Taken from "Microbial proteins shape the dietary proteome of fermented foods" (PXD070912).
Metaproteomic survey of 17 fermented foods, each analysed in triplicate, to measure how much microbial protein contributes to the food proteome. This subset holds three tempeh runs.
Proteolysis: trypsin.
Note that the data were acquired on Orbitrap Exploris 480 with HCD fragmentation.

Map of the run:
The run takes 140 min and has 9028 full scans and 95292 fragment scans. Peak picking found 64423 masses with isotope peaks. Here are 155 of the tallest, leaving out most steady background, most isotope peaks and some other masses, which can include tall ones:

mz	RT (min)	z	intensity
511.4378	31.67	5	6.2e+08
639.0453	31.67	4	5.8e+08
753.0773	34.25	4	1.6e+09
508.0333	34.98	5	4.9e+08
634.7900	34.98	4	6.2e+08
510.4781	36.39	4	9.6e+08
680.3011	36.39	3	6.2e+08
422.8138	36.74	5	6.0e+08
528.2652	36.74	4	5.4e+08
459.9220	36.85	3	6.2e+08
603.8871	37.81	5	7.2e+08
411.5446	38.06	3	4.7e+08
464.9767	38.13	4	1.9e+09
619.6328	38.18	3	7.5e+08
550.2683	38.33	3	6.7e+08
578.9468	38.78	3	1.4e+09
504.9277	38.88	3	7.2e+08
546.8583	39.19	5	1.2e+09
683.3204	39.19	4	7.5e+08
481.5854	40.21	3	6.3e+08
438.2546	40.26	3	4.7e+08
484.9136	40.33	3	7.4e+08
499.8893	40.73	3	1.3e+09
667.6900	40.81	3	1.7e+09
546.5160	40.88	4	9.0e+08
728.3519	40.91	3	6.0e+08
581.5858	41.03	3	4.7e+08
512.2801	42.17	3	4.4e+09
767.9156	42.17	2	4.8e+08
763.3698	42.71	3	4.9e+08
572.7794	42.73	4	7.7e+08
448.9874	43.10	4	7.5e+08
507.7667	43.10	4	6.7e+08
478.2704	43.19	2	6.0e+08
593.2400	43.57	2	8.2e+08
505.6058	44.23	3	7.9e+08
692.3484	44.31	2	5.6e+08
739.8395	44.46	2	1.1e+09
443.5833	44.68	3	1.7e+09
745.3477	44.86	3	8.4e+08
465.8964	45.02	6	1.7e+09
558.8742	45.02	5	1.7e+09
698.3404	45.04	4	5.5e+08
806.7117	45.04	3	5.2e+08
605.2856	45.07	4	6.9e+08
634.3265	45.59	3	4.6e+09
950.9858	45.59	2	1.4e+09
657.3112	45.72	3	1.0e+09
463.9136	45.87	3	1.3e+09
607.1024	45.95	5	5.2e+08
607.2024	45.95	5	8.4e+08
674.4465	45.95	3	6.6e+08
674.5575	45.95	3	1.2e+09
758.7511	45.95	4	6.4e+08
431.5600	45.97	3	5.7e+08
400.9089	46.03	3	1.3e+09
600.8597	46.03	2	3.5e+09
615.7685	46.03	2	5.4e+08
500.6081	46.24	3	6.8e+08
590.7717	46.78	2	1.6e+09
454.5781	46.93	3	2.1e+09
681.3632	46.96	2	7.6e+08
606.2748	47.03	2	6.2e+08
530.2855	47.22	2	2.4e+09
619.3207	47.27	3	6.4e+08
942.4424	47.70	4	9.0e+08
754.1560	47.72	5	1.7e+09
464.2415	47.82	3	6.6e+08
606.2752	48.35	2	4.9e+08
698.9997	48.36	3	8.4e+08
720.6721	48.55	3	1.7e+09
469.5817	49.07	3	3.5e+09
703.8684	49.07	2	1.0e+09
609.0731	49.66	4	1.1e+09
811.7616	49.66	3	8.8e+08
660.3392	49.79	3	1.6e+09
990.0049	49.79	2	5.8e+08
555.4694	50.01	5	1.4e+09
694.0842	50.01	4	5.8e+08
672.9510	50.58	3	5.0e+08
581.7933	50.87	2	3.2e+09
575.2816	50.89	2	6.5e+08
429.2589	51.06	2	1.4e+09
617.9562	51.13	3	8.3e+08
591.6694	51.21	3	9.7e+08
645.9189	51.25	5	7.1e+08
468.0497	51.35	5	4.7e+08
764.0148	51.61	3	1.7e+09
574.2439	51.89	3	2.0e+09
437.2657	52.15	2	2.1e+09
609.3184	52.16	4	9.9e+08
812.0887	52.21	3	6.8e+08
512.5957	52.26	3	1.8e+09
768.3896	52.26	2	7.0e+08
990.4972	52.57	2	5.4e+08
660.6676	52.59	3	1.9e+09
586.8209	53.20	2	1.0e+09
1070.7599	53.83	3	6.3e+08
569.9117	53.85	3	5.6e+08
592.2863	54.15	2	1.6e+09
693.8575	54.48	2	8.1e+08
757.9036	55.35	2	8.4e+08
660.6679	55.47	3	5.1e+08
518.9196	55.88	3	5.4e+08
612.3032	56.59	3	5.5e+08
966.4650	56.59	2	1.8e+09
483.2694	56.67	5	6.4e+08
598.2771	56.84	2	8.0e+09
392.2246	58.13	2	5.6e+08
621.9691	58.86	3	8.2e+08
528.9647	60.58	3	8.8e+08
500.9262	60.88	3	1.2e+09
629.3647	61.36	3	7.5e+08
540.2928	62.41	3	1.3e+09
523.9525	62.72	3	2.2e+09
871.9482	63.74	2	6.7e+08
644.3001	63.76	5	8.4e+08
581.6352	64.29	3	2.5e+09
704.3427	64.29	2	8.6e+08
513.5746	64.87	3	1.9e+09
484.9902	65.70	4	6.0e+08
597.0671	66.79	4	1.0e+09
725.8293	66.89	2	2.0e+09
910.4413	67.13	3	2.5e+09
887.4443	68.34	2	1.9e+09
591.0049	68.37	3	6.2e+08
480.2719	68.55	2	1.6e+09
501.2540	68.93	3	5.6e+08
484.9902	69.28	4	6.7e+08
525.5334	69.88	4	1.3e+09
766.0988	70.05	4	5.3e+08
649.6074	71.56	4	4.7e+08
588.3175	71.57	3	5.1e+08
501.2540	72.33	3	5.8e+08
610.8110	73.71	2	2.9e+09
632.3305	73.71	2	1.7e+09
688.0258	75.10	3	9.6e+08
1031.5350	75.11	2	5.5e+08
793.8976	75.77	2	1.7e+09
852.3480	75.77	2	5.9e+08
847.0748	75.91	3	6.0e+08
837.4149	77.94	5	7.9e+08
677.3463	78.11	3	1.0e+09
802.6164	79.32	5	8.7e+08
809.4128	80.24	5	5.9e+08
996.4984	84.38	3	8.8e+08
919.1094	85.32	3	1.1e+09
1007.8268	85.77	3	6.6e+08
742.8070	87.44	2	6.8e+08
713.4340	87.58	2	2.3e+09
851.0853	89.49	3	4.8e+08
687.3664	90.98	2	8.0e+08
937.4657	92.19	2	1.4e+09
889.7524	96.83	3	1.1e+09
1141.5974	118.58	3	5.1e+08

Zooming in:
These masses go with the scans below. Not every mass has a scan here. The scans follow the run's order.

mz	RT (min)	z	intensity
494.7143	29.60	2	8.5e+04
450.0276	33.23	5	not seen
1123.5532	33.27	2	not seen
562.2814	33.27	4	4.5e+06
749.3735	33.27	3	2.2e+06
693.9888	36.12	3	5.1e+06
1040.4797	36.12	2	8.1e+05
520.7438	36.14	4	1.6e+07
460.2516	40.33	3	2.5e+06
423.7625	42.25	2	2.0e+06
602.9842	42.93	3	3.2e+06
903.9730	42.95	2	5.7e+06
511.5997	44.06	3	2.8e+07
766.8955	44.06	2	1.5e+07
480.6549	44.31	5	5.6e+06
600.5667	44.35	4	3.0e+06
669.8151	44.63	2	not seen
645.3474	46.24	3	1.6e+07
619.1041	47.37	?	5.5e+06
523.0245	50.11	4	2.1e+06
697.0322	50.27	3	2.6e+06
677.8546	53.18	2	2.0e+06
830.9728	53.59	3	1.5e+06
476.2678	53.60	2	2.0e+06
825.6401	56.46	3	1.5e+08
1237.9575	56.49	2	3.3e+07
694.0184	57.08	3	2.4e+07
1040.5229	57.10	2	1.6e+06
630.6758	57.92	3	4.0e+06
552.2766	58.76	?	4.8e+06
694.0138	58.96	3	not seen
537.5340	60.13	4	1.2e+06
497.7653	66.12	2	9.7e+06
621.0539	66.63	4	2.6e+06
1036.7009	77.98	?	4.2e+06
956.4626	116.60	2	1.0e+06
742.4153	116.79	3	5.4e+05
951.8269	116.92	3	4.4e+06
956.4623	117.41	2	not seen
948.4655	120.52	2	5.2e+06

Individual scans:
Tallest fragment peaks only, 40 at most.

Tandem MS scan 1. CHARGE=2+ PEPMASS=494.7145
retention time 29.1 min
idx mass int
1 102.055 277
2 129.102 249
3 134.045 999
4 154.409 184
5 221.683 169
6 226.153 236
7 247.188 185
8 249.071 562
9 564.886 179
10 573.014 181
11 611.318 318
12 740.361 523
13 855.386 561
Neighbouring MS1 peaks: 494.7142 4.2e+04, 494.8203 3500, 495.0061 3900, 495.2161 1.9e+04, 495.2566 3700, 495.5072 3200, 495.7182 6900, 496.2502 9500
Assigned peaks: y1 at 134.045, y2 at 249.071, b2 at 226.153, b5 at 611.318, b6 at 740.361, b7 at 855.386, immonium E at 102.055
Putative IDs:
1) KPQQEEDD	0.98

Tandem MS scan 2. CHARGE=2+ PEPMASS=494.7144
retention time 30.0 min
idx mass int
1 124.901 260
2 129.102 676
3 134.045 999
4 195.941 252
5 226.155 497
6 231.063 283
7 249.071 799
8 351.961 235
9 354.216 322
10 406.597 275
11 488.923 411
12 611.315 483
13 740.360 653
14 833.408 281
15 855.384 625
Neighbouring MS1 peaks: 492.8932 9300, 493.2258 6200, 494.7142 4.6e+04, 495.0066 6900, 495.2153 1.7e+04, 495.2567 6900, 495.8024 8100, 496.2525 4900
The same precursor as scan 1. Shared peaks include scan 1's b2, b5, b6, b7, y1 and y2.
Assigned peaks: y1 at 134.045, y2 at 249.071, b2 at 226.155, b3 at 354.216, b5 at 611.315, b6 at 740.360, b7 at 855.384, y2-H2O at 231.063
Putative IDs:
1) KPQQEEDD	0.99

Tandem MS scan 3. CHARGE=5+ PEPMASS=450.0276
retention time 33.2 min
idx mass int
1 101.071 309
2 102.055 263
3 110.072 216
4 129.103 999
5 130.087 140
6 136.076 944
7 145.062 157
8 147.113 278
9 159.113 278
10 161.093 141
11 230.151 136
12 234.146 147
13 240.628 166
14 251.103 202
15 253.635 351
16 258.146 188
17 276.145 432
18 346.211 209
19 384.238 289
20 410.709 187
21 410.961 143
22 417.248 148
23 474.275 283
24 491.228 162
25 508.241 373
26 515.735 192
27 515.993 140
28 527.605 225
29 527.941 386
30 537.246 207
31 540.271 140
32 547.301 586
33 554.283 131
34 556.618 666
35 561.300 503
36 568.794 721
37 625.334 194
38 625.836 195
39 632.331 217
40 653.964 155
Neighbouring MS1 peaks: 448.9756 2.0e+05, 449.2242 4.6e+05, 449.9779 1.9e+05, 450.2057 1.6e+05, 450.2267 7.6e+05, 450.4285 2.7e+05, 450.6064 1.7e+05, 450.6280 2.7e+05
Assigned peaks: y1 at 147.113, y3 at 346.211, y4 at 417.248, y5 at 474.275, y6 at 561.300, y7 at 632.331, y16+++ at 527.605, y17+++ at 556.618, b2 at 230.151, b4 at 508.241, b11++ at 554.283, y1-H2O at 129.103, y1-NH3 at 130.087, y2-NH3 at 258.146, y12-H2O++ at 625.334, immonium Q at 101.071, immonium Y at 136.076, y16+++ isotope at 527.941, y12-H2O++ isotope at 625.836
Putative IDs:
1) TKDYASGGAQKTKDYASGAAQK	0.99

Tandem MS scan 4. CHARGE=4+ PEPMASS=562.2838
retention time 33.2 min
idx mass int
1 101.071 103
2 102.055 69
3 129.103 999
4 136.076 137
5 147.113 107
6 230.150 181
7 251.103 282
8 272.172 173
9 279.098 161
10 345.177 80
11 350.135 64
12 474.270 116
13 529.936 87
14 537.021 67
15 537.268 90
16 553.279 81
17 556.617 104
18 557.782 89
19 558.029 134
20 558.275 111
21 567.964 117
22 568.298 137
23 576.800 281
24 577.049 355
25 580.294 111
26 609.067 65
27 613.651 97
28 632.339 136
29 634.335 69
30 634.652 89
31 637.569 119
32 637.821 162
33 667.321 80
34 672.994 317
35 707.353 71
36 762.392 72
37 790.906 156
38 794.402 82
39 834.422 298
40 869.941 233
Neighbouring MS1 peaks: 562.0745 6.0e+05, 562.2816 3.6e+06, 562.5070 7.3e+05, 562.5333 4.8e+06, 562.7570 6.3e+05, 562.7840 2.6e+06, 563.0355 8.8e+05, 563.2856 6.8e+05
Same neutral mass as scan 3, in a different charge state and at about the same time. Shared peaks include that scan's b2, y1, y5, y7 and y17+++.
Assigned peaks: y1 at 147.113, y5 at 474.270, y7 at 632.339, y12++ at 634.335, y15++ at 762.392, y16++ at 790.906, y17++ at 834.422, y17+++ at 556.617, y18++ at 869.941, y18+++ at 580.294, y19+++ at 634.652, y20+++ at 672.994, y21++++ at 537.021, b2 at 230.150, b3 at 345.177, y1-H2O at 129.103, precursor-H2O++++ at 557.782, precursor-NH3++++ at 558.029, int(DYA) at 350.135, immonium Q at 101.071, immonium Y at 136.076, y21++++ isotope at 537.268, precursor-NH3++++ isotope at 558.275
Putative IDs:
1) TKDYASGGAQKTKDYASGAAQK	0.90

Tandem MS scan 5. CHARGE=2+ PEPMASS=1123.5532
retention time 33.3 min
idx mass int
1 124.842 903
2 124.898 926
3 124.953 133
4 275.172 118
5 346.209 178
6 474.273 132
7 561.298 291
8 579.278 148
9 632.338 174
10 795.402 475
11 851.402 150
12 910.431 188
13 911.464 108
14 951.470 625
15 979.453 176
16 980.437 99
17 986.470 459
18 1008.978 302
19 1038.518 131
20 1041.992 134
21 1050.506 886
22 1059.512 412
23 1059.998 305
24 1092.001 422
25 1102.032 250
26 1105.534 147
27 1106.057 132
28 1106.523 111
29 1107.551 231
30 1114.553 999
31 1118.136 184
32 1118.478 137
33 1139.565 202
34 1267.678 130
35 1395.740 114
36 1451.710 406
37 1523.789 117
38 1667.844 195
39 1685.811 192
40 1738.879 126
Same neutral mass as scan 3, at another charge and at about the same time. Shared peaks include that scan's y3, y5, y6 and y7.
Assigned peaks: y2 at 275.172, y3 at 346.209, y5 at 474.273, y6 at 561.298, y7 at 632.338, y8 at 795.402, y9 at 910.431, y10 at 1038.518, y11 at 1139.565, y12 at 1267.678, y13 at 1395.740, y15 at 1523.789, y17 at 1667.844, y18 at 1738.879, y19++ at 951.470, y20++ at 1008.978, b5 at 579.278, b9 at 851.402, b10 at 979.453, b11 at 1107.551, b14 at 1451.710, b16 at 1685.811, b20++ at 986.470, b21++ at 1050.506, b21-NH3++ at 1041.992, precursor-H2O++ at 1114.553
Putative IDs:
1) TKDYASGGAQKTKDYASGAAQK	0.95

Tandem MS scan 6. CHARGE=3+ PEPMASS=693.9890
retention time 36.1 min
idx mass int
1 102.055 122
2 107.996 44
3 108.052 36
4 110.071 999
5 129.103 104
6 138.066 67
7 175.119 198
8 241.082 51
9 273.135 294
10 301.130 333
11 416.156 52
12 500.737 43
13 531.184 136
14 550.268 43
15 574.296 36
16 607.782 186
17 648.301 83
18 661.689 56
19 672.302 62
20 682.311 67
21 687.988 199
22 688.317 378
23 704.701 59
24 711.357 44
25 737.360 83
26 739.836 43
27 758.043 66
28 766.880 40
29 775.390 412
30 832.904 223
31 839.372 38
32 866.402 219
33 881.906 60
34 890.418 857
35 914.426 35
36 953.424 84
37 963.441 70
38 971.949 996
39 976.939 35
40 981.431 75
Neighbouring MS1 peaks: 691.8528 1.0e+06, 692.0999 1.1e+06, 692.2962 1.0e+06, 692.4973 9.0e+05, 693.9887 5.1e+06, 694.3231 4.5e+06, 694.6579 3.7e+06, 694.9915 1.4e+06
Assigned peaks: y1 at 175.119, y5 at 574.296, y6 at 737.360, y7 at 866.402, y8 at 981.431, y12++ at 711.357, y13++ at 775.390, y14++ at 832.904, y15++ at 890.418, y16++ at 971.949, y16+++ at 648.301, b2 at 301.130, b3 at 416.156, b4 at 531.184, b8++ at 500.737, b9++ at 550.268, b10++ at 607.782, b11++ at 672.302, b14++ at 839.372, b16++ at 953.424, y13-NH3++ at 766.880, y15-NH3++ at 881.906, y16-NH3++ at 963.441, a2 at 273.135, precursor-H2O+++ at 687.988, precursor-NH3+++ at 688.317, immonium E at 102.055, immonium H at 110.071
Putative IDs:
1) HYDDQGRKVDEYGNVER	0.99

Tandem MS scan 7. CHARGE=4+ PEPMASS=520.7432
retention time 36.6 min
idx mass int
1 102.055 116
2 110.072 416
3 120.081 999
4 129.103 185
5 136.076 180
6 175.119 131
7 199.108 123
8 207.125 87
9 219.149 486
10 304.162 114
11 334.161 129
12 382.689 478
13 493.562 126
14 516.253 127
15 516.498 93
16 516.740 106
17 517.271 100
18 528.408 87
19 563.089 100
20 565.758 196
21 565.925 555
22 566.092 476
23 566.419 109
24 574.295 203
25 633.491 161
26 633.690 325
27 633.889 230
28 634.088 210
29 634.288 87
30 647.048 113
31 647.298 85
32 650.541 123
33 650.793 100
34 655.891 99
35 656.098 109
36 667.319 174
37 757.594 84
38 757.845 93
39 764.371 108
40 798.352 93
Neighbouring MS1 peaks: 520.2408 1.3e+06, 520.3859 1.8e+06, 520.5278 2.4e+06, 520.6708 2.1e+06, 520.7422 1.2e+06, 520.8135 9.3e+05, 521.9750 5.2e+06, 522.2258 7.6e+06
Assigned peaks: y1 at 175.119, y2 at 304.162, y4 at 517.271, y5 at 574.295, b8+++ at 334.161, immonium E at 102.055, immonium H at 110.072, immonium Y at 136.076
Putative IDs:
1) HYDDQGRKVDEYGNVER	0.90

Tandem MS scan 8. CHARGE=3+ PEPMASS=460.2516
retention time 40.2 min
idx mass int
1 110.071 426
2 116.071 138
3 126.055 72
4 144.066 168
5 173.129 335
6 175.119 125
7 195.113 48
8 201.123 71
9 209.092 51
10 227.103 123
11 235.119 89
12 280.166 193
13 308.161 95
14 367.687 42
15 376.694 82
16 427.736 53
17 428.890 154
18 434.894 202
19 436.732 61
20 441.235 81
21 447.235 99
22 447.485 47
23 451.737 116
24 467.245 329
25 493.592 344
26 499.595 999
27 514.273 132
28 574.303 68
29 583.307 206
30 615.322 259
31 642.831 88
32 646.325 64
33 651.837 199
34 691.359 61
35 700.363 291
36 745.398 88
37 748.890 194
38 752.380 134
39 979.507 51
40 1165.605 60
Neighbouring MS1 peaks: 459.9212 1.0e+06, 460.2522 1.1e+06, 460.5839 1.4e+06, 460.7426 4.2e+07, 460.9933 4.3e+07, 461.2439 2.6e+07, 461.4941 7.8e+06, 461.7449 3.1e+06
Assigned peaks: y1 at 175.119, b5 at 615.322, a2 at 201.123
Putative IDs:
1) DLWLSLESLFR	0.40

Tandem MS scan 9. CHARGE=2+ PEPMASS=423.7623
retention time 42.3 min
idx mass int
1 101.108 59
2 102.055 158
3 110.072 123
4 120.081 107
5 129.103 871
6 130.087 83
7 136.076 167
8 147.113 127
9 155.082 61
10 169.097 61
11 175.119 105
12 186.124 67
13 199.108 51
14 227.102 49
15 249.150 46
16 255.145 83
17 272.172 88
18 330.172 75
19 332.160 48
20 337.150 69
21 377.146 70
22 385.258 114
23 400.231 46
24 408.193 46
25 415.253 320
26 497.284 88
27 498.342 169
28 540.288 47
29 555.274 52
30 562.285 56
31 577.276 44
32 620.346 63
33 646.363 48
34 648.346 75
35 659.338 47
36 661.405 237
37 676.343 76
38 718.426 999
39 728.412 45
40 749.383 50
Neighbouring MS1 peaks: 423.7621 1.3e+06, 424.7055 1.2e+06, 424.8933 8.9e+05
Assigned peaks: y1 at 175.119, y2 at 272.172, y3 at 385.258, y4 at 498.342, y5 at 661.405, y6 at 718.426, b2 at 186.124, y2-NH3 at 255.145, b2-NH3 at 169.097, b3-NH3 at 332.160, a1 at 101.108, precursor-NH3++ at 415.253, immonium Y at 136.076
Putative IDs:
1) KGYLLPR	0.99

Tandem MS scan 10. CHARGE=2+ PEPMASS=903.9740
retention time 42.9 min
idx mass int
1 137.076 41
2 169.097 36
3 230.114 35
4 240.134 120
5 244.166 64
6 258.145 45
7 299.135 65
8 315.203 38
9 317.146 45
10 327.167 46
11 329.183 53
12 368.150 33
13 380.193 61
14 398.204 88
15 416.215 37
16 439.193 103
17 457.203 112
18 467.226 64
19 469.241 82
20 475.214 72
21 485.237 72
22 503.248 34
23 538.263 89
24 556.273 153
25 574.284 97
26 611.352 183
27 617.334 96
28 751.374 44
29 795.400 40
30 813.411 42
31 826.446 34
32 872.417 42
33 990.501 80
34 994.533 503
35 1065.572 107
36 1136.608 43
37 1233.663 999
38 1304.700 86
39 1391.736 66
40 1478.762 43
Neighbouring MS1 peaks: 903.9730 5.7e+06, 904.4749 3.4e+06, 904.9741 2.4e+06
Assigned peaks: y2 at 244.166, y3 at 315.203, y6 at 611.352, y8 at 826.446, y10 at 994.533, y11 at 1065.572, y12 at 1136.608, y13 at 1233.663, y13++ at 617.334, y14 at 1304.700, y15 at 1391.736, y16 at 1478.762, b3 at 258.145, b4 at 329.183, b5 at 416.215, b6 at 503.248, b7 at 574.284, b10 at 813.411, b2-H2O at 169.097, b3-H2O at 240.134, b5-H2O at 398.204, b6-H2O at 485.237, b7-H2O at 556.273, b10-H2O at 795.400, int(SAA) at 230.114, int(SAAS) at 317.146, int(SAPA) at 327.167
Putative IDs:
1) VSAASSAPAAPASQPAQAPK	0.99

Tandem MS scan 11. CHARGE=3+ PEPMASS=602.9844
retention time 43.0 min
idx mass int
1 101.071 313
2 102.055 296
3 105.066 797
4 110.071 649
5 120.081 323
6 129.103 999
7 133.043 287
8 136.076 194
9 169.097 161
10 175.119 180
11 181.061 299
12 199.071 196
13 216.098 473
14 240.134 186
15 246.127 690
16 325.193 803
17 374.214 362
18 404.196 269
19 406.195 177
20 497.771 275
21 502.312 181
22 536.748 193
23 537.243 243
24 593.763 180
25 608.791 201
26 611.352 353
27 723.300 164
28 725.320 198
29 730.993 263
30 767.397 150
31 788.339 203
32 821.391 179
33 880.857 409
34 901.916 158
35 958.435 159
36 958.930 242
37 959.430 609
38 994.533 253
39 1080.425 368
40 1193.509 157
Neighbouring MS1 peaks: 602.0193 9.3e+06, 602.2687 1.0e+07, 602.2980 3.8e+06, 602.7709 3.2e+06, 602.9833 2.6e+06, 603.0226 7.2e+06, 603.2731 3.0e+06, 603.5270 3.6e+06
Assigned peaks: y6 at 611.352, y10 at 994.533, y10++ at 497.771, y1-H2O at 129.103, b2-H2O at 169.097, b3-H2O at 240.134, immonium Q at 101.071
Putative IDs:
1) VSAASSAPAAPASQPAQAPK	0.60
Probable co-eluting peptide: TNERDEGYDLHDEANFKQAR [z=4] - y1 at 175.119, b2 at 216.098, y3 at 374.214, y4 at 502.312, b9 at 1080.425, b10 at 1193.509

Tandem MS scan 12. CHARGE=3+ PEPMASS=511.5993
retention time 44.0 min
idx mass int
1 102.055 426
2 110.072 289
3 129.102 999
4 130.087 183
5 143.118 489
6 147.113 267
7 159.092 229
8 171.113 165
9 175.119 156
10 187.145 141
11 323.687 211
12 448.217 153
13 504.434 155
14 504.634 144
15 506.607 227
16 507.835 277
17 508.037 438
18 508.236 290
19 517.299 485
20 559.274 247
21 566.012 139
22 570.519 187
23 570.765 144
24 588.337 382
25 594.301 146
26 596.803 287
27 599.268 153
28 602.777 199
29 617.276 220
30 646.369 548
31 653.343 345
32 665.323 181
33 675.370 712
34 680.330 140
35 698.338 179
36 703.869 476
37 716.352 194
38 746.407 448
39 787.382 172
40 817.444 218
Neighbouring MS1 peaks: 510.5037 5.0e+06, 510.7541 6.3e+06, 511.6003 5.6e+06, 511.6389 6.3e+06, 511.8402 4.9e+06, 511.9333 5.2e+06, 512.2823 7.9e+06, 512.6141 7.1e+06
Assigned peaks: y1 at 147.113, y5 at 517.299, y6 at 588.337, y7 at 675.370, y8 at 746.407, y9 at 817.444, b5 at 617.276, b6 at 716.352, b7 at 787.382, y1-H2O at 129.102, y1-NH3 at 130.087, b5-H2O at 599.268, b6-H2O at 698.338, a1 at 102.055
Putative IDs:
1) EKTEEVAASAGEALK	0.99

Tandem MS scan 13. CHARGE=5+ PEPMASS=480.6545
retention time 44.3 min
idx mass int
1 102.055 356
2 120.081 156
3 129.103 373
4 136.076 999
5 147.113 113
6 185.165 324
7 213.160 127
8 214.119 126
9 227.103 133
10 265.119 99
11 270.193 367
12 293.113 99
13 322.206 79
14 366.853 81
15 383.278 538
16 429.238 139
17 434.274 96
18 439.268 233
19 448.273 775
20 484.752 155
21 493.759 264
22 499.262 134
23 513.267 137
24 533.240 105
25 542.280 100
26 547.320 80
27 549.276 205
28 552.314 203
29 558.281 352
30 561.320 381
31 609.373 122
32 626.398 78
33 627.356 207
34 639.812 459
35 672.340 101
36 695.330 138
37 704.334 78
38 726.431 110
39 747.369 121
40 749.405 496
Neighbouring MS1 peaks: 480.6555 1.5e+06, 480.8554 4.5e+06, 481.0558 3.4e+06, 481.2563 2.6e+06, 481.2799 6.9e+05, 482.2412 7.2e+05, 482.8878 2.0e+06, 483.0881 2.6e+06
Assigned peaks: y1 at 147.113, y4 at 499.262, y5 at 627.356, y6 at 726.431, y7++ at 429.238, y8++ at 493.759, y9++ at 558.281, y10++ at 639.812, y11++ at 704.334, b2 at 270.193, b3 at 383.278, b5 at 609.373, b8++ at 448.273, b10++ at 561.320, y1-H2O at 129.103, y8-H2O++ at 484.752, y9-H2O++ at 549.276, y11-H2O++ at 695.330, b8-H2O++ at 439.268, b10-H2O++ at 552.314, int(PE) at 227.103, int(EY-CO) at 265.119, int(EY) at 293.113, int(PEKGT) at 513.267, immonium E at 102.055, immonium Y at 136.076
Putative IDs:
1) RLLPEKGTPEYEEMVKSHQK	0.99

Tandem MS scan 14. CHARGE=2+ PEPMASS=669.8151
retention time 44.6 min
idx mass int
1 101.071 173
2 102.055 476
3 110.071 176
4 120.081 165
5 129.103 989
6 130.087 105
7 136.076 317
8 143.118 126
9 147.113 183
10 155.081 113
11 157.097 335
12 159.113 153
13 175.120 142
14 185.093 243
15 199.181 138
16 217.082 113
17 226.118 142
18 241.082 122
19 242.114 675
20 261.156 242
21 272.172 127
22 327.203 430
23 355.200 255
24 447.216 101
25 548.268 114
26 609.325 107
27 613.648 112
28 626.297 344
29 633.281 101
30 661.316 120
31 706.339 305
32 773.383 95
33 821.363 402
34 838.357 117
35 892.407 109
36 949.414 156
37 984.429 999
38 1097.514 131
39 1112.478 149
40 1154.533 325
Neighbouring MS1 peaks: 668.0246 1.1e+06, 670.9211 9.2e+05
Assigned peaks: y1 at 147.113, y2 at 261.156, y4 at 447.216, y5 at 548.268, y7 at 706.339, y8 at 821.363, y9 at 984.429, y10 at 1097.514, y11 at 1154.533, y12++ at 626.297, b2 at 185.093, b3 at 242.114, b4 at 355.200, b9 at 892.407, y1-H2O at 129.103, y1-NH3 at 130.087, a2 at 157.097, a4 at 327.203, int(PG) at 155.081, immonium Y at 136.076
Putative IDs:
1) SPGIYN[Deamidated]SATADNK	0.99

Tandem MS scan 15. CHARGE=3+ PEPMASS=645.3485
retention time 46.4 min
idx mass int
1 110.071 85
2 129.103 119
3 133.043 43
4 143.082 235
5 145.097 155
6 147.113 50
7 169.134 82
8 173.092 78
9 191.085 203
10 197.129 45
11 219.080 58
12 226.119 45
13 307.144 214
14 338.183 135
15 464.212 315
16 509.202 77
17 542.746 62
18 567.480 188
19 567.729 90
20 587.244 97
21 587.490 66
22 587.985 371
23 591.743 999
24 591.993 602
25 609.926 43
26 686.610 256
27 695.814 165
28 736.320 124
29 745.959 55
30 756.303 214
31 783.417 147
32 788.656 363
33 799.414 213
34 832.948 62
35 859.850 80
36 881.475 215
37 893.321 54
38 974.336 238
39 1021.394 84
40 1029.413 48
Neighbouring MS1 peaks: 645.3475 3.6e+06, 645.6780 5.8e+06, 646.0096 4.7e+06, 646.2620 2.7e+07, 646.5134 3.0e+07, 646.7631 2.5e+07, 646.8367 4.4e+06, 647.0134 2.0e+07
Assigned peaks: y1 at 147.113, y14++ at 783.417, y15++ at 832.948, y16++ at 881.475, y16+++ at 587.985, b2 at 173.092, y1-H2O at 129.103, a2 at 145.097
Putative IDs:
1) TAPVAEKAKDYTLQAAEK	0.60

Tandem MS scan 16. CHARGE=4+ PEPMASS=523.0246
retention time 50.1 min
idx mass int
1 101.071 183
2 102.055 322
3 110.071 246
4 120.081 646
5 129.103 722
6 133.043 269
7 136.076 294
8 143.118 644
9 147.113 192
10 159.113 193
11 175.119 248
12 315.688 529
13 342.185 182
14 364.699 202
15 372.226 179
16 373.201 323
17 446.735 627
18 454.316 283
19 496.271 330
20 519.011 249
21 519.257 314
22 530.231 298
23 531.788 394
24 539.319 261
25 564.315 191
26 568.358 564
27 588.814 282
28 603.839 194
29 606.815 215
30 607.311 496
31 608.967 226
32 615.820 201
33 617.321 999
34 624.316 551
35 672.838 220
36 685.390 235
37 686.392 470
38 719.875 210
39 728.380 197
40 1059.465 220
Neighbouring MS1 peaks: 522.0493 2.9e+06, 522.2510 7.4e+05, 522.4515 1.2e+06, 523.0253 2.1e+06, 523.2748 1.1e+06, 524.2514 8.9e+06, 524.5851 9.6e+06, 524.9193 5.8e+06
Assigned peaks: y1 at 175.119, y5++ at 315.688, y6++ at 373.201, y7++ at 446.735, y8++ at 496.271, y9++ at 531.788, y10++ at 588.814, y11++ at 617.321, b4 at 454.316, b5 at 568.358, b6 at 728.380, b6++ at 364.699, b12++ at 672.838, b2-NH3++ at 120.081, immonium Q at 101.071, immonium E at 102.055, immonium C(cam) at 133.043
Putative IDs:
1) VRVVNC[Carbamidomethyl]QGNAVFDGELRR	0.99

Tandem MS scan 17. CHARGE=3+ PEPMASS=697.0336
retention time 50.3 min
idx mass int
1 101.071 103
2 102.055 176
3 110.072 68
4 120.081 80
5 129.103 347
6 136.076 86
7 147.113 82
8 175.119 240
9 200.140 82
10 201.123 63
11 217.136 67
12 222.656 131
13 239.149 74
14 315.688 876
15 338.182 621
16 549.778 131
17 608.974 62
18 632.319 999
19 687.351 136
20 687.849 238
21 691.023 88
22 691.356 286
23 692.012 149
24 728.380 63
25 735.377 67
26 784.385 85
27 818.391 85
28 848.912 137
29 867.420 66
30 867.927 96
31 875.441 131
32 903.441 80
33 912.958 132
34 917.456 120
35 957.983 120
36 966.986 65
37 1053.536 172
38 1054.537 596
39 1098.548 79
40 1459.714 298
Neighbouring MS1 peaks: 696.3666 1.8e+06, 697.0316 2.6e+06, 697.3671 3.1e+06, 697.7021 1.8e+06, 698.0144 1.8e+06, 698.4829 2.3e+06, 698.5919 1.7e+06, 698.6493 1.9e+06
Assigned peaks: y1 at 175.119, y3++ at 222.656, y5++ at 315.688, y14++ at 818.391, y15++ at 867.927, y16++ at 917.456, b10 at 1098.548, b10++ at 549.778, b13 at 1459.714, b17++ at 957.983, y7-NH3 at 875.441, b2-NH3 at 239.149, b2-NH3++ at 120.081, precursor-H2O+++ at 691.023, precursor-NH3+++ at 691.356, immonium Q at 101.071, immonium E at 102.055
Putative IDs:
1) VRVVNC[Carbamidomethyl]QGNAVFDGELRR	0.90

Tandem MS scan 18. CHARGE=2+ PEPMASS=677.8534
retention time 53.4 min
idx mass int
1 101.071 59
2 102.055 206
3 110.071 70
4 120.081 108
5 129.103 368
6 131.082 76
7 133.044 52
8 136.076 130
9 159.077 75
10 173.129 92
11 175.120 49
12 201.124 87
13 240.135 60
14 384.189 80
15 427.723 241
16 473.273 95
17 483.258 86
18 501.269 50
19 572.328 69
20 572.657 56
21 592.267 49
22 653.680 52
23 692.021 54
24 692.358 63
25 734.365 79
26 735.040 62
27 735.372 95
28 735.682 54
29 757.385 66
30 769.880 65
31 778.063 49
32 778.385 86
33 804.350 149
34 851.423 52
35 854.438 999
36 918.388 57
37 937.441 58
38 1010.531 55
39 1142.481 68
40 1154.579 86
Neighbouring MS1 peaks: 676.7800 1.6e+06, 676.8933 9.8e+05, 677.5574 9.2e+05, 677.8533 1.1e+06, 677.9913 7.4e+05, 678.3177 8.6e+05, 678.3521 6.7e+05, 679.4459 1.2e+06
Assigned peaks: y1 at 175.120, y6 at 757.385, y7 at 854.438, y7++ at 427.723, y9 at 1010.531, y11 at 1154.579, b2 at 201.124, b6 at 501.269, b3-H2O at 240.135, b5-H2O at 384.189, b6-H2O at 483.258, a2 at 173.129, a6 at 473.273, immonium Q at 101.071, immonium E at 102.055
Putative IDs:
1) SLGSGVPPEDIQR	0.90
Probable co-eluting peptide: ASGDYAIVISHNPDNDTSR [z=3] - b2 at 159.077, y5 at 592.267, y7 at 804.350, y8 at 918.388, y10 at 1142.481

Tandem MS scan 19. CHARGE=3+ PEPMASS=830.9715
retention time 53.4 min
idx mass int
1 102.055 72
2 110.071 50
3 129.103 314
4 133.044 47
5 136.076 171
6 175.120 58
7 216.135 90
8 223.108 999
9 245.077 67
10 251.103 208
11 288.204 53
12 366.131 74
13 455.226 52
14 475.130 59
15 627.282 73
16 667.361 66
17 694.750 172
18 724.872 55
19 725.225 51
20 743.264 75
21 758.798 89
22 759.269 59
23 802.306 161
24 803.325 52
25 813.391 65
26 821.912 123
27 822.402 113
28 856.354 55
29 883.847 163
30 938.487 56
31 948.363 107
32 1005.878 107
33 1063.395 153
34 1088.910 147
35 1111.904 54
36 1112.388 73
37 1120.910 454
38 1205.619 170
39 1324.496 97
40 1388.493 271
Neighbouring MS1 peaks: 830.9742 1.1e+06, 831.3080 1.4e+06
Assigned peaks: y1 at 175.120, y5 at 743.264, y6 at 856.354, y10 at 1388.493, y10++ at 694.750, y11++ at 758.798, y12++ at 802.306, y13++ at 883.847, y14++ at 948.363, y15++ at 1005.878, y16++ at 1063.395, y17++ at 1120.910, b2 at 251.103, b3 at 366.131, b6 at 725.225, y10-CH4SO at 1324.496, y17-CH4SO++ at 1088.910, y17-H2O++ at 1111.904, y17-NH3++ at 1112.388, a2 at 223.108, int(SK) at 216.135, int(DE) at 245.077, int(DDDE) at 475.130, immonium E at 102.055, immonium C(cam) at 133.044, immonium Y at 136.076
Putative IDs:
1) SYDDDEYSKPC[Carbamidomethyl]C[Carbamidomethyl]DLC[Carbamidomethyl]M[Oxidation]C[Carbamidomethyl]TR	0.99

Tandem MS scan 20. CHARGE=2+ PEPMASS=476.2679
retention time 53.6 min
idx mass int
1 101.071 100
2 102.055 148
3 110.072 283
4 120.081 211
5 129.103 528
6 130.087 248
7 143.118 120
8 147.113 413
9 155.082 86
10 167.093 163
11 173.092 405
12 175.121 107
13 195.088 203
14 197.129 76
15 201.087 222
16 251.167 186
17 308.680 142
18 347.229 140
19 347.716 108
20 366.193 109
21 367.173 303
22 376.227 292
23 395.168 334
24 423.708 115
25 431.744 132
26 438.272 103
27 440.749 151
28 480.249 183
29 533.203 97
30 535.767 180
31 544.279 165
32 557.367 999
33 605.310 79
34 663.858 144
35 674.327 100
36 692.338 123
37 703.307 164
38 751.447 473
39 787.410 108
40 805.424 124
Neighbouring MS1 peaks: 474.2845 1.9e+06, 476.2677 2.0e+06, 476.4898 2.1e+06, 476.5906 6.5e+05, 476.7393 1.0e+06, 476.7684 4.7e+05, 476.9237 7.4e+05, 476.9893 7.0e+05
Assigned peaks: y1 at 147.113, y3 at 347.229, y5 at 557.367, y6++ at 347.716, y7 at 751.447, y7++ at 376.227, y8++ at 440.749, b2 at 201.087, b4 at 395.168, b6 at 605.310, b7 at 692.338, b8 at 805.424, y1-H2O at 129.103, y1-NH3 at 130.087, y8-H2O++ at 431.744, b7-H2O at 674.327, b8-H2O at 787.410, a2 at 173.092, a4 at 367.173, int(GH-CO) at 167.093, int(GH) at 195.088, immonium E at 102.055, immonium H at 110.072
Putative IDs:
1) AEGHPLSLK	0.99

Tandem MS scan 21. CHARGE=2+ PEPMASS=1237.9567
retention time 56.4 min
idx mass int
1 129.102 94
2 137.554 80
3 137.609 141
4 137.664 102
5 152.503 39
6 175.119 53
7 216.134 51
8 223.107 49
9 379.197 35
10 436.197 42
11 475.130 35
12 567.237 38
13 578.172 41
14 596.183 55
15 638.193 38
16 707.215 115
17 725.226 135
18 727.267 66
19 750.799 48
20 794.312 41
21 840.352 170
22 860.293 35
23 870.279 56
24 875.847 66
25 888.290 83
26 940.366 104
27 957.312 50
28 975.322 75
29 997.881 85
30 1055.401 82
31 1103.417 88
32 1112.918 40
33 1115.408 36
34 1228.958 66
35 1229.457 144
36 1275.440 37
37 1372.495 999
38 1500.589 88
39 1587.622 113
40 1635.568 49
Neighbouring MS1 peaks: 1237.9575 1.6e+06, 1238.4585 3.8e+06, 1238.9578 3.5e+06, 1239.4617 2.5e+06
Against scan 19, this peptide measures about 15.99 Da lighter. Recurring here: that scan's b6 and y1. Moved by the same mass, divided by the ion's charge: that scan's y5 to 727.267, y6 to 840.352, y10 to 1372.495, y11++ to 750.799, y12++ to 794.312.
Assigned peaks: y1 at 175.119, y3 at 436.197, y4 at 567.237, y5 at 727.267, y6 at 840.352, y8 at 1115.408, y9 at 1275.440, y10 at 1372.495, y11 at 1500.589, y11++ at 750.799, y12 at 1587.622, y12++ at 794.312, y13++ at 875.847, y14++ at 940.366, y15++ at 997.881, y16++ at 1055.401, b5 at 596.183, b6 at 725.226, b7 at 888.290, b8 at 975.322, b9 at 1103.417, b13 at 1635.568, b5-H2O at 578.172, b6-H2O at 707.215, b7-H2O at 870.279, b8-H2O at 957.312, a2 at 223.107, a7 at 860.293, precursor-H2O++ at 1228.958, int(SK) at 216.134, int(YSK) at 379.197, int(DDDE) at 475.130, precursor-H2O++ isotope at 1229.457
Putative IDs:
1) SYDDDEYSKPC[Carbamidomethyl]C[Carbamidomethyl]DLC[Carbamidomethyl]MC[Carbamidomethyl]TR	0.99

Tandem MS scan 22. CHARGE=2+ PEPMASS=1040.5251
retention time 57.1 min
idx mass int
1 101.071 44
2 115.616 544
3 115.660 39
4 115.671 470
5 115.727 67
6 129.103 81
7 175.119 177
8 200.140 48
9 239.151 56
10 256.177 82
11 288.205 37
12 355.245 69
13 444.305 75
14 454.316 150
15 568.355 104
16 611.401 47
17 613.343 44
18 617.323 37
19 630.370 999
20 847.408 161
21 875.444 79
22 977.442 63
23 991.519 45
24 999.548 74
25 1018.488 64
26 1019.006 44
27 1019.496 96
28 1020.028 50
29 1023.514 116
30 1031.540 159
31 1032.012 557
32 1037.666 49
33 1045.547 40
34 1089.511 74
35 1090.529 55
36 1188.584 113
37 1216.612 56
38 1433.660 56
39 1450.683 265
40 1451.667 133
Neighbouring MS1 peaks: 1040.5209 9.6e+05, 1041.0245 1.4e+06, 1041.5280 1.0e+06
Against scan 16, the neutral mass is about 9.03 Da lighter. The peaks in common include that scan's b4, b5, y1 and y11++.
Assigned peaks: y1 at 175.119, y3 at 444.305, y5 at 630.370, y8 at 991.519, y11++ at 617.323, b2 at 256.177, b3 at 355.245, b4 at 454.316, b5 at 568.355, b7 at 847.408, b9 at 1018.488, b10 at 1089.511, b11 at 1188.584, b13 at 1450.683, y5-NH3 at 613.343, y7-NH3 at 875.444, y9-NH3 at 1045.547, y11-NH3 at 1216.612, b2-NH3 at 239.151, b13-NH3 at 1433.660, precursor-NH3++ at 1032.012, immonium Q at 101.071
Putative IDs:
1) VRVVNC[Trioxidation]QGNAVFDGELRR	0.85

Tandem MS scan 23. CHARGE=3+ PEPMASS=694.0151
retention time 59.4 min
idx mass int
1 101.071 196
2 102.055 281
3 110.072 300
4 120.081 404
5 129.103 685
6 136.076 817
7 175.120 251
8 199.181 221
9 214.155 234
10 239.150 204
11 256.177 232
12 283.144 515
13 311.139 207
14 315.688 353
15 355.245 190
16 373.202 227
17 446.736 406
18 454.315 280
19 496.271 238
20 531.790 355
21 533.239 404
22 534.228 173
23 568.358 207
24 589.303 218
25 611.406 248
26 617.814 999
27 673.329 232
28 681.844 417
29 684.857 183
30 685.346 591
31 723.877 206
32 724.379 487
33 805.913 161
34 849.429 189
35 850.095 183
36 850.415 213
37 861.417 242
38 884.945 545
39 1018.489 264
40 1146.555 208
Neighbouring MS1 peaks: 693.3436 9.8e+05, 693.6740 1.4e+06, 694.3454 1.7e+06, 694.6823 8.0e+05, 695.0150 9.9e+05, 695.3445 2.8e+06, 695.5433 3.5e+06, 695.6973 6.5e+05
The same neutral mass as scan 22, in a different charge state, but 2 min later. Shared peaks include that scan's b2, b3, b4, b5 and y1.
Assigned peaks: y1 at 175.120, y5++ at 315.688, y6++ at 373.202, y7++ at 446.736, y8++ at 496.271, y9++ at 531.790, b2 at 256.177, b3 at 355.245, b4 at 454.315, b5 at 568.358, b2-NH3 at 239.150, b2-NH3++ at 120.081, immonium Q at 101.071, immonium E at 102.055
Putative IDs:
1) VRVVNC[Trioxidation]QGNAVFDGELRR	0.85

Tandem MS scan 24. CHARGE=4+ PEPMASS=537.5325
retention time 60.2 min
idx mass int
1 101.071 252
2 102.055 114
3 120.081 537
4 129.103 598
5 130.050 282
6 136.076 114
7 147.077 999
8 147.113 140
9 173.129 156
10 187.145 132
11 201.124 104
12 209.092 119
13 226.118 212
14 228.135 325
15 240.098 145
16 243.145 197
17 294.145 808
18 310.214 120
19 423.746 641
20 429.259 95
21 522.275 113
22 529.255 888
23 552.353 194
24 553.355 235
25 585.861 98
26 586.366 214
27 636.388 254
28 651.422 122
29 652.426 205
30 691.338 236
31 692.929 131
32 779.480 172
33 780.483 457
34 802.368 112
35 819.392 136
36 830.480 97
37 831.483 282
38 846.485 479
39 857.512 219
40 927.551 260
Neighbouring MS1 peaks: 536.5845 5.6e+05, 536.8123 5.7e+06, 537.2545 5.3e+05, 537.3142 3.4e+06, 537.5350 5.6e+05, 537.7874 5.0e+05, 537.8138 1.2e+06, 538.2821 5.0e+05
Assigned peaks: y1 at 147.113, y7 at 857.512, y7++ at 429.259, y10++ at 585.861, y11++ at 636.388, y12++ at 692.929, y1-H2O at 129.103, immonium E at 102.055
Putative IDs:
1) AC[Carbamidomethyl]MEN[Deamidated]GVLTVTIPKEEVKK	0.80

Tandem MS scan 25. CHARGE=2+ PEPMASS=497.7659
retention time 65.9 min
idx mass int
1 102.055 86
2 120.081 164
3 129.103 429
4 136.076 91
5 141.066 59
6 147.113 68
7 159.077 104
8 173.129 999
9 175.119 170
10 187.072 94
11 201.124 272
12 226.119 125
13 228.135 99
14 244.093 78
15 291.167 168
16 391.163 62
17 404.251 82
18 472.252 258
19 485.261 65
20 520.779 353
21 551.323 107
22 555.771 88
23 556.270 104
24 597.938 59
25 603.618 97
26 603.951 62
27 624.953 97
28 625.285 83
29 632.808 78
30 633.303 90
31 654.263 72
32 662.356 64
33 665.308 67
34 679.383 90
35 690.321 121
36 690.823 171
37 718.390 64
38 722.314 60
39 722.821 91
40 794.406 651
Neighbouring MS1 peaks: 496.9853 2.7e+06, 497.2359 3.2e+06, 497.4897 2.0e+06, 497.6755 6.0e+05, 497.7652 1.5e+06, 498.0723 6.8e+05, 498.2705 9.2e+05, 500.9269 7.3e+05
Assigned peaks: y1 at 147.113, y3 at 291.167, y4 at 404.251, y5 at 551.323, y6 at 679.383, y7 at 794.406, b2 at 201.124, y1-H2O at 129.103, y6-NH3 at 662.356, a2 at 173.129, int(DQ) at 244.093, int(DQF) at 391.163, immonium F at 120.081
Putative IDs:
1) SLDQFLSGK	0.99

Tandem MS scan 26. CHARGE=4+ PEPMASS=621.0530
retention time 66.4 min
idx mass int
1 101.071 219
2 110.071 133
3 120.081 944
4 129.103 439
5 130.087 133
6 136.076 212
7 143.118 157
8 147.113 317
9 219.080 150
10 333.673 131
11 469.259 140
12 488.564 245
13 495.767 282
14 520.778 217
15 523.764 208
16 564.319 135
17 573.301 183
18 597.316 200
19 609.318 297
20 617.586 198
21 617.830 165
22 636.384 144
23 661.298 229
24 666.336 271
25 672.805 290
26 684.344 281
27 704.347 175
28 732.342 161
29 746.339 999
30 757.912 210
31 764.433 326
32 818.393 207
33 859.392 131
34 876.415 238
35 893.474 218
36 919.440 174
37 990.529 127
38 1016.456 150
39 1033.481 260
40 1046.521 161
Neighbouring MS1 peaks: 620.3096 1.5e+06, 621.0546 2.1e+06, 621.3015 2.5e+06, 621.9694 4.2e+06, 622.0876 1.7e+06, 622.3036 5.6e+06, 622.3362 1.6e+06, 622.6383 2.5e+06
Assigned peaks: y1 at 147.113, y6 at 764.433, y7 at 893.474, y8 at 990.529, y8++ at 495.767, b11++ at 672.805, b12++ at 746.339, b14++ at 859.392, y1-H2O at 129.103, y1-NH3 at 130.087, a2 at 219.080, immonium Q at 101.071, immonium H at 110.071, immonium F at 120.081, immonium Y at 136.076
Putative IDs:
1) DMLDRHFKGEDFPEQNYIVK	0.90
Probable co-eluting peptide: HFLAQSFNTNEDIAEK [z=3] - b4 at 469.259, b5 at 597.316, b6 at 684.344, y6 at 704.347, y7 at 818.393, y8 at 919.440, y9 at 1033.481

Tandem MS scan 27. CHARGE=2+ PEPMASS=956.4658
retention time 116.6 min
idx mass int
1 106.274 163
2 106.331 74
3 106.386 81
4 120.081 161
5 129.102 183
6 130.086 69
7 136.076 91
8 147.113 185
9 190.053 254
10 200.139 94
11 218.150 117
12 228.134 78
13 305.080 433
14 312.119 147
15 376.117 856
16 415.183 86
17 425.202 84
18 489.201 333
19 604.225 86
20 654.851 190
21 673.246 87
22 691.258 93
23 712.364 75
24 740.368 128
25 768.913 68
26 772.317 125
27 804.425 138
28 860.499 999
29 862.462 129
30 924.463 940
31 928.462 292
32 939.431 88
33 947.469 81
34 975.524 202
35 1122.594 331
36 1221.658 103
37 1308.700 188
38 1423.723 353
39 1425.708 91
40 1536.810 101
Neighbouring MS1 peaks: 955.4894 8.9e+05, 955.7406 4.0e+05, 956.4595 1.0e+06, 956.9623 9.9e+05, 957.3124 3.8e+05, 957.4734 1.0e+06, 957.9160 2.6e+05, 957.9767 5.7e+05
Assigned peaks: y1 at 147.113, y2 at 218.150, y7 at 860.499, y8 at 975.524, y9 at 1122.594, y10 at 1221.658, y11 at 1308.700, y11++ at 654.851, y12 at 1423.723, y12++ at 712.364, y13 at 1536.810, y13++ at 768.913, y14++ at 804.425, b1 at 190.053, b2 at 305.080, b3 at 376.117, b4 at 489.201, b5 at 604.225, b6 at 691.258, y1-H2O at 129.102, y1-NH3 at 130.086, y2-H2O at 200.139, b3-CH4SO at 312.119, b4-CH4SO at 425.202, b6-H2O at 673.246, b7-H2O at 772.317, precursor-CH4SO++ at 924.463, int(DAID) at 415.183, immonium F at 120.081
Putative IDs:
1) [Acetyl]-M[Oxidation]DAIDSVFDPLREFAK	0.99

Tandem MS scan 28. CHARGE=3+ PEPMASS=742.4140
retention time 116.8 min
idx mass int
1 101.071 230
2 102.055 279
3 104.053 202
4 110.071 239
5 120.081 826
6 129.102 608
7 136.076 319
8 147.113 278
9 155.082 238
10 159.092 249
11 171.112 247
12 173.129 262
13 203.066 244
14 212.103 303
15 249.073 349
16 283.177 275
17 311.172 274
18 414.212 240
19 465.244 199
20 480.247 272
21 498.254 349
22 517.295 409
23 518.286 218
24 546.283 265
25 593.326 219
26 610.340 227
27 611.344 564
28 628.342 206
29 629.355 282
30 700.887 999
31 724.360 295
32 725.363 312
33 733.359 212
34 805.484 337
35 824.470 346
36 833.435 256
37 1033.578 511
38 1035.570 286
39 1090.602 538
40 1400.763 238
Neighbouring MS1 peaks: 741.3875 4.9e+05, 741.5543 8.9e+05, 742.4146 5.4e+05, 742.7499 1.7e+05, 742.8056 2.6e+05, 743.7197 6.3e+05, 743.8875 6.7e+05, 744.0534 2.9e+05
Assigned peaks: y1 at 147.113, y7 at 805.484, y9 at 1033.578, y9++ at 517.295, y10 at 1090.602, y14 at 1400.763, y14++ at 700.887, b2 at 171.112, b4 at 414.212, b6 at 628.342, b8 at 824.470, b11 at 1035.570, y1-H2O at 129.102, b6-H2O at 610.340, int(PG) at 155.082, int(PGG) at 212.103, int(VPGG) at 311.172, int(PGGVGP) at 465.244, immonium M at 104.053, immonium W at 159.092, b6-H2O isotope at 611.344
Putative IDs:
1) VAGWITPVPGGVGPMTVTMLLK as its M+1 isotope	0.90

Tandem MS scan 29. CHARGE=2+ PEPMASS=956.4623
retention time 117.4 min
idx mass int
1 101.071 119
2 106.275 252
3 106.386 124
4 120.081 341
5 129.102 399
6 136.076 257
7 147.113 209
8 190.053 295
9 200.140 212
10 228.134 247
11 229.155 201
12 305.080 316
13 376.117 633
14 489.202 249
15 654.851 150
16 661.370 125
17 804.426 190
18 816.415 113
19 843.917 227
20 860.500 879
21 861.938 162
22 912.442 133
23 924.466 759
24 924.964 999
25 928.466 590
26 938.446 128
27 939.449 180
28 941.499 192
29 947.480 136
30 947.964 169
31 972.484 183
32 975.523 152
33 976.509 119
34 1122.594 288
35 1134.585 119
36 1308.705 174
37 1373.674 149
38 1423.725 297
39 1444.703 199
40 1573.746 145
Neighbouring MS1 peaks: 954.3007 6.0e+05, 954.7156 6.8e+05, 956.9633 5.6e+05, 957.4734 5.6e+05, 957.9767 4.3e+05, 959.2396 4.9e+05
The same precursor as scan 27. Recurring here: that scan's y1, y7, y8, y9, y11, y11++, y12 and y14++.
Assigned peaks: y1 at 147.113, y7 at 860.500, y8 at 975.523, y9 at 1122.594, y11 at 1308.705, y11++ at 654.851, y12 at 1423.725, y14++ at 804.426, y15++ at 861.938, b1 at 190.053, b2 at 305.080, b3 at 376.117, b4 at 489.202, y1-H2O at 129.102, y2-H2O at 200.140, precursor-CH4SO++ at 924.466, immonium F at 120.081, precursor-CH4SO++ isotope at 924.964
Putative IDs:
1) [Acetyl]-M[Oxidation]DAIDSVFDPLREFAK	0.99

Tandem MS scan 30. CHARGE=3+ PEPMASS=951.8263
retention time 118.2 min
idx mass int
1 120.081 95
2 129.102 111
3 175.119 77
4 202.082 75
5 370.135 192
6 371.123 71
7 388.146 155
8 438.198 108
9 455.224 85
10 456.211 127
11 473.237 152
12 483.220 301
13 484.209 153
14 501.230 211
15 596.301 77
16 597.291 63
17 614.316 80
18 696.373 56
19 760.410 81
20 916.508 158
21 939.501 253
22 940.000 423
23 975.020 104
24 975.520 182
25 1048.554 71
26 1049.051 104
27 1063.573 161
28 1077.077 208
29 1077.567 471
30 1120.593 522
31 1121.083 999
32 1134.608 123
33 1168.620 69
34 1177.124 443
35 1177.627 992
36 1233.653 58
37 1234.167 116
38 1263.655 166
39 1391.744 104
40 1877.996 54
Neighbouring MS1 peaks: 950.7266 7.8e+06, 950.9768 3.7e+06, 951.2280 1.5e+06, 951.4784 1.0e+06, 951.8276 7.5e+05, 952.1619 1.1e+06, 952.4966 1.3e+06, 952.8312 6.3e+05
Assigned peaks: y1 at 175.119, y6 at 760.410, y8 at 916.508, y9 at 1063.573, y10 at 1134.608, y11 at 1263.655, y12 at 1391.744, y12++ at 696.373, y16 at 1877.996, y16++ at 939.501, y17++ at 975.020, y18++ at 1048.554, y19++ at 1077.077, y20++ at 1120.593, y21++ at 1177.124, y22++ at 1233.653, b4 at 388.146, b5 at 501.230, b6 at 614.316, y21-NH3++ at 1168.620, b4-H2O at 370.135, b4-NH3 at 371.123, b5-H2O at 483.220, b5-NH3 at 484.209, b6-H2O at 596.301, b6-NH3 at 597.291, a5 at 473.237, int(SN) at 202.082, immonium F at 120.081, y16++ isotope at 940.000, y17++ isotope at 975.520, y18++ isotope at 1049.051, y21++ isotope at 1177.627
Putative IDs:
1) EGSNILSGFAPEFLKEAFGVNMQIVR	0.99

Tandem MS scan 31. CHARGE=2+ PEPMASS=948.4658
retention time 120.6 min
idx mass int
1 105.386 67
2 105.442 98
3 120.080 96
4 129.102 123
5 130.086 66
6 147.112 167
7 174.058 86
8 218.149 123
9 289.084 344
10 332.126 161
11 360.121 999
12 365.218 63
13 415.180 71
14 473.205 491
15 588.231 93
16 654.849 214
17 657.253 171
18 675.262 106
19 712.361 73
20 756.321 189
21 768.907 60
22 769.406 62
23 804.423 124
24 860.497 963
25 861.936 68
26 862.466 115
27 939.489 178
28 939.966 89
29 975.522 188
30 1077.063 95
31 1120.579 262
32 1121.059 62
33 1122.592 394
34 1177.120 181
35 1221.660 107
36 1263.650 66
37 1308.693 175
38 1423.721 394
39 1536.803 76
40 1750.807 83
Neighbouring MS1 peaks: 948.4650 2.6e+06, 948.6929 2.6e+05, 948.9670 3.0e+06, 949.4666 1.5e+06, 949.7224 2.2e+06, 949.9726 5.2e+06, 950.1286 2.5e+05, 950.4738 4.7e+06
Compared with scan 29, this peptide measures about 15.99 Da lighter. Recurring here: that scan's y7, y8, y9, y11, y11++, y12, y14++ and y15++. Moved by the same mass: that scan's b1 to 174.058, b2 to 289.084, b3 to 360.121, b4 to 473.205.
Assigned peaks: y1 at 147.112, y2 at 218.149, y3 at 365.218, y7 at 860.497, y8 at 975.522, y9 at 1122.592, y10 at 1221.660, y11 at 1308.693, y11++ at 654.849, y12 at 1423.721, y12++ at 712.361, y13 at 1536.803, y13++ at 768.907, y14++ at 804.423, y15++ at 861.936, b1 at 174.058, b2 at 289.084, b3 at 360.121, b4 at 473.205, b5 at 588.231, b6 at 675.262, y1-H2O at 129.102, y1-NH3 at 130.086, b6-H2O at 657.253, b7-H2O at 756.321, a3 at 332.126, int(DAID) at 415.180, immonium F at 120.080, y13++ isotope at 769.406
Putative IDs:
1) [Acetyl]-MDAIDSVFDPLREFAK	0.99

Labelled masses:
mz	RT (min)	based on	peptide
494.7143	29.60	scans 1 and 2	KPQQEEDD
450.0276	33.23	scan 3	TKDYASGGAQKTKDYASGAAQK
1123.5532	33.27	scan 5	TKDYASGGAQKTKDYASGAAQK
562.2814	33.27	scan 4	TKDYASGGAQKTKDYASGAAQK
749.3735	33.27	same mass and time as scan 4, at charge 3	TKDYASGGAQKTKDYASGAAQK
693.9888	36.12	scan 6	HYDDQGRKVDEYGNVER
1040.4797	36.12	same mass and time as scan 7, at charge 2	HYDDQGRKVDEYGNVER
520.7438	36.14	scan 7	HYDDQGRKVDEYGNVER
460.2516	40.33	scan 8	DLWLSLESLFR (only a guess)
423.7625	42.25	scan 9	KGYLLPR
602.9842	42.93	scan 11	VSAASSAPAAPASQPAQAPK (uncertain)
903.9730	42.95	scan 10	VSAASSAPAAPASQPAQAPK
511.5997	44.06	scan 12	EKTEEVAASAGEALK
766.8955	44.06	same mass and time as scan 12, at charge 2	EKTEEVAASAGEALK
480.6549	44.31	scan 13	RLLPEKGTPEYEEMVKSHQK
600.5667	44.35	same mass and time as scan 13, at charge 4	RLLPEKGTPEYEEMVKSHQK
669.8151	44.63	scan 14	SPGIYN[Deamidated]SATADNK
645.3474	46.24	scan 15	TAPVAEKAKDYTLQAAEK (uncertain)
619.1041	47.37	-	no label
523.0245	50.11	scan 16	VRVVNC[Carbamidomethyl]QGNAVFDGELRR
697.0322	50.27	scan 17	VRVVNC[Carbamidomethyl]QGNAVFDGELRR
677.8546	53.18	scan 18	SLGSGVPPEDIQR
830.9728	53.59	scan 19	SYDDDEYSKPC[Carbamidomethyl]C[Carbamidomethyl]DLC[Carbamidomethyl]M[Oxidation]C[Carbamidomethyl]TR
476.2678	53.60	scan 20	AEGHPLSLK
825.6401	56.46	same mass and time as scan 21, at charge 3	SYDDDEYSKPC[Carbamidomethyl]C[Carbamidomethyl]DLC[Carbamidomethyl]MC[Carbamidomethyl]TR
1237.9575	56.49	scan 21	SYDDDEYSKPC[Carbamidomethyl]C[Carbamidomethyl]DLC[Carbamidomethyl]MC[Carbamidomethyl]TR
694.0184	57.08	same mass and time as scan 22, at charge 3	VRVVNC[Trioxidation]QGNAVFDGELRR
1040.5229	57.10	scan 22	VRVVNC[Trioxidation]QGNAVFDGELRR
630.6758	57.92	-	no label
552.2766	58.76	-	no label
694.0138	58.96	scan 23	VRVVNC[Trioxidation]QGNAVFDGELRR
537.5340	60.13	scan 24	AC[Carbamidomethyl]MEN[Deamidated]GVLTVTIPKEEVKK (uncertain)
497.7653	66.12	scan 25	SLDQFLSGK
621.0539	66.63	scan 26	DMLDRHFKGEDFPEQNYIVK
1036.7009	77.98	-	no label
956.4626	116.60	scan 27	[Acetyl]-M[Oxidation]DAIDSVFDPLREFAK
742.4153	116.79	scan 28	VAGWITPVPGGVGPMTVTMLLK as its M+1 isotope
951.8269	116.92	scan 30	EGSNILSGFAPEFLKEAFGVNMQIVR
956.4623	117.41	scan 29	[Acetyl]-M[Oxidation]DAIDSVFDPLREFAK
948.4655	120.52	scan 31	[Acetyl]-MDAIDSVFDPLREFAK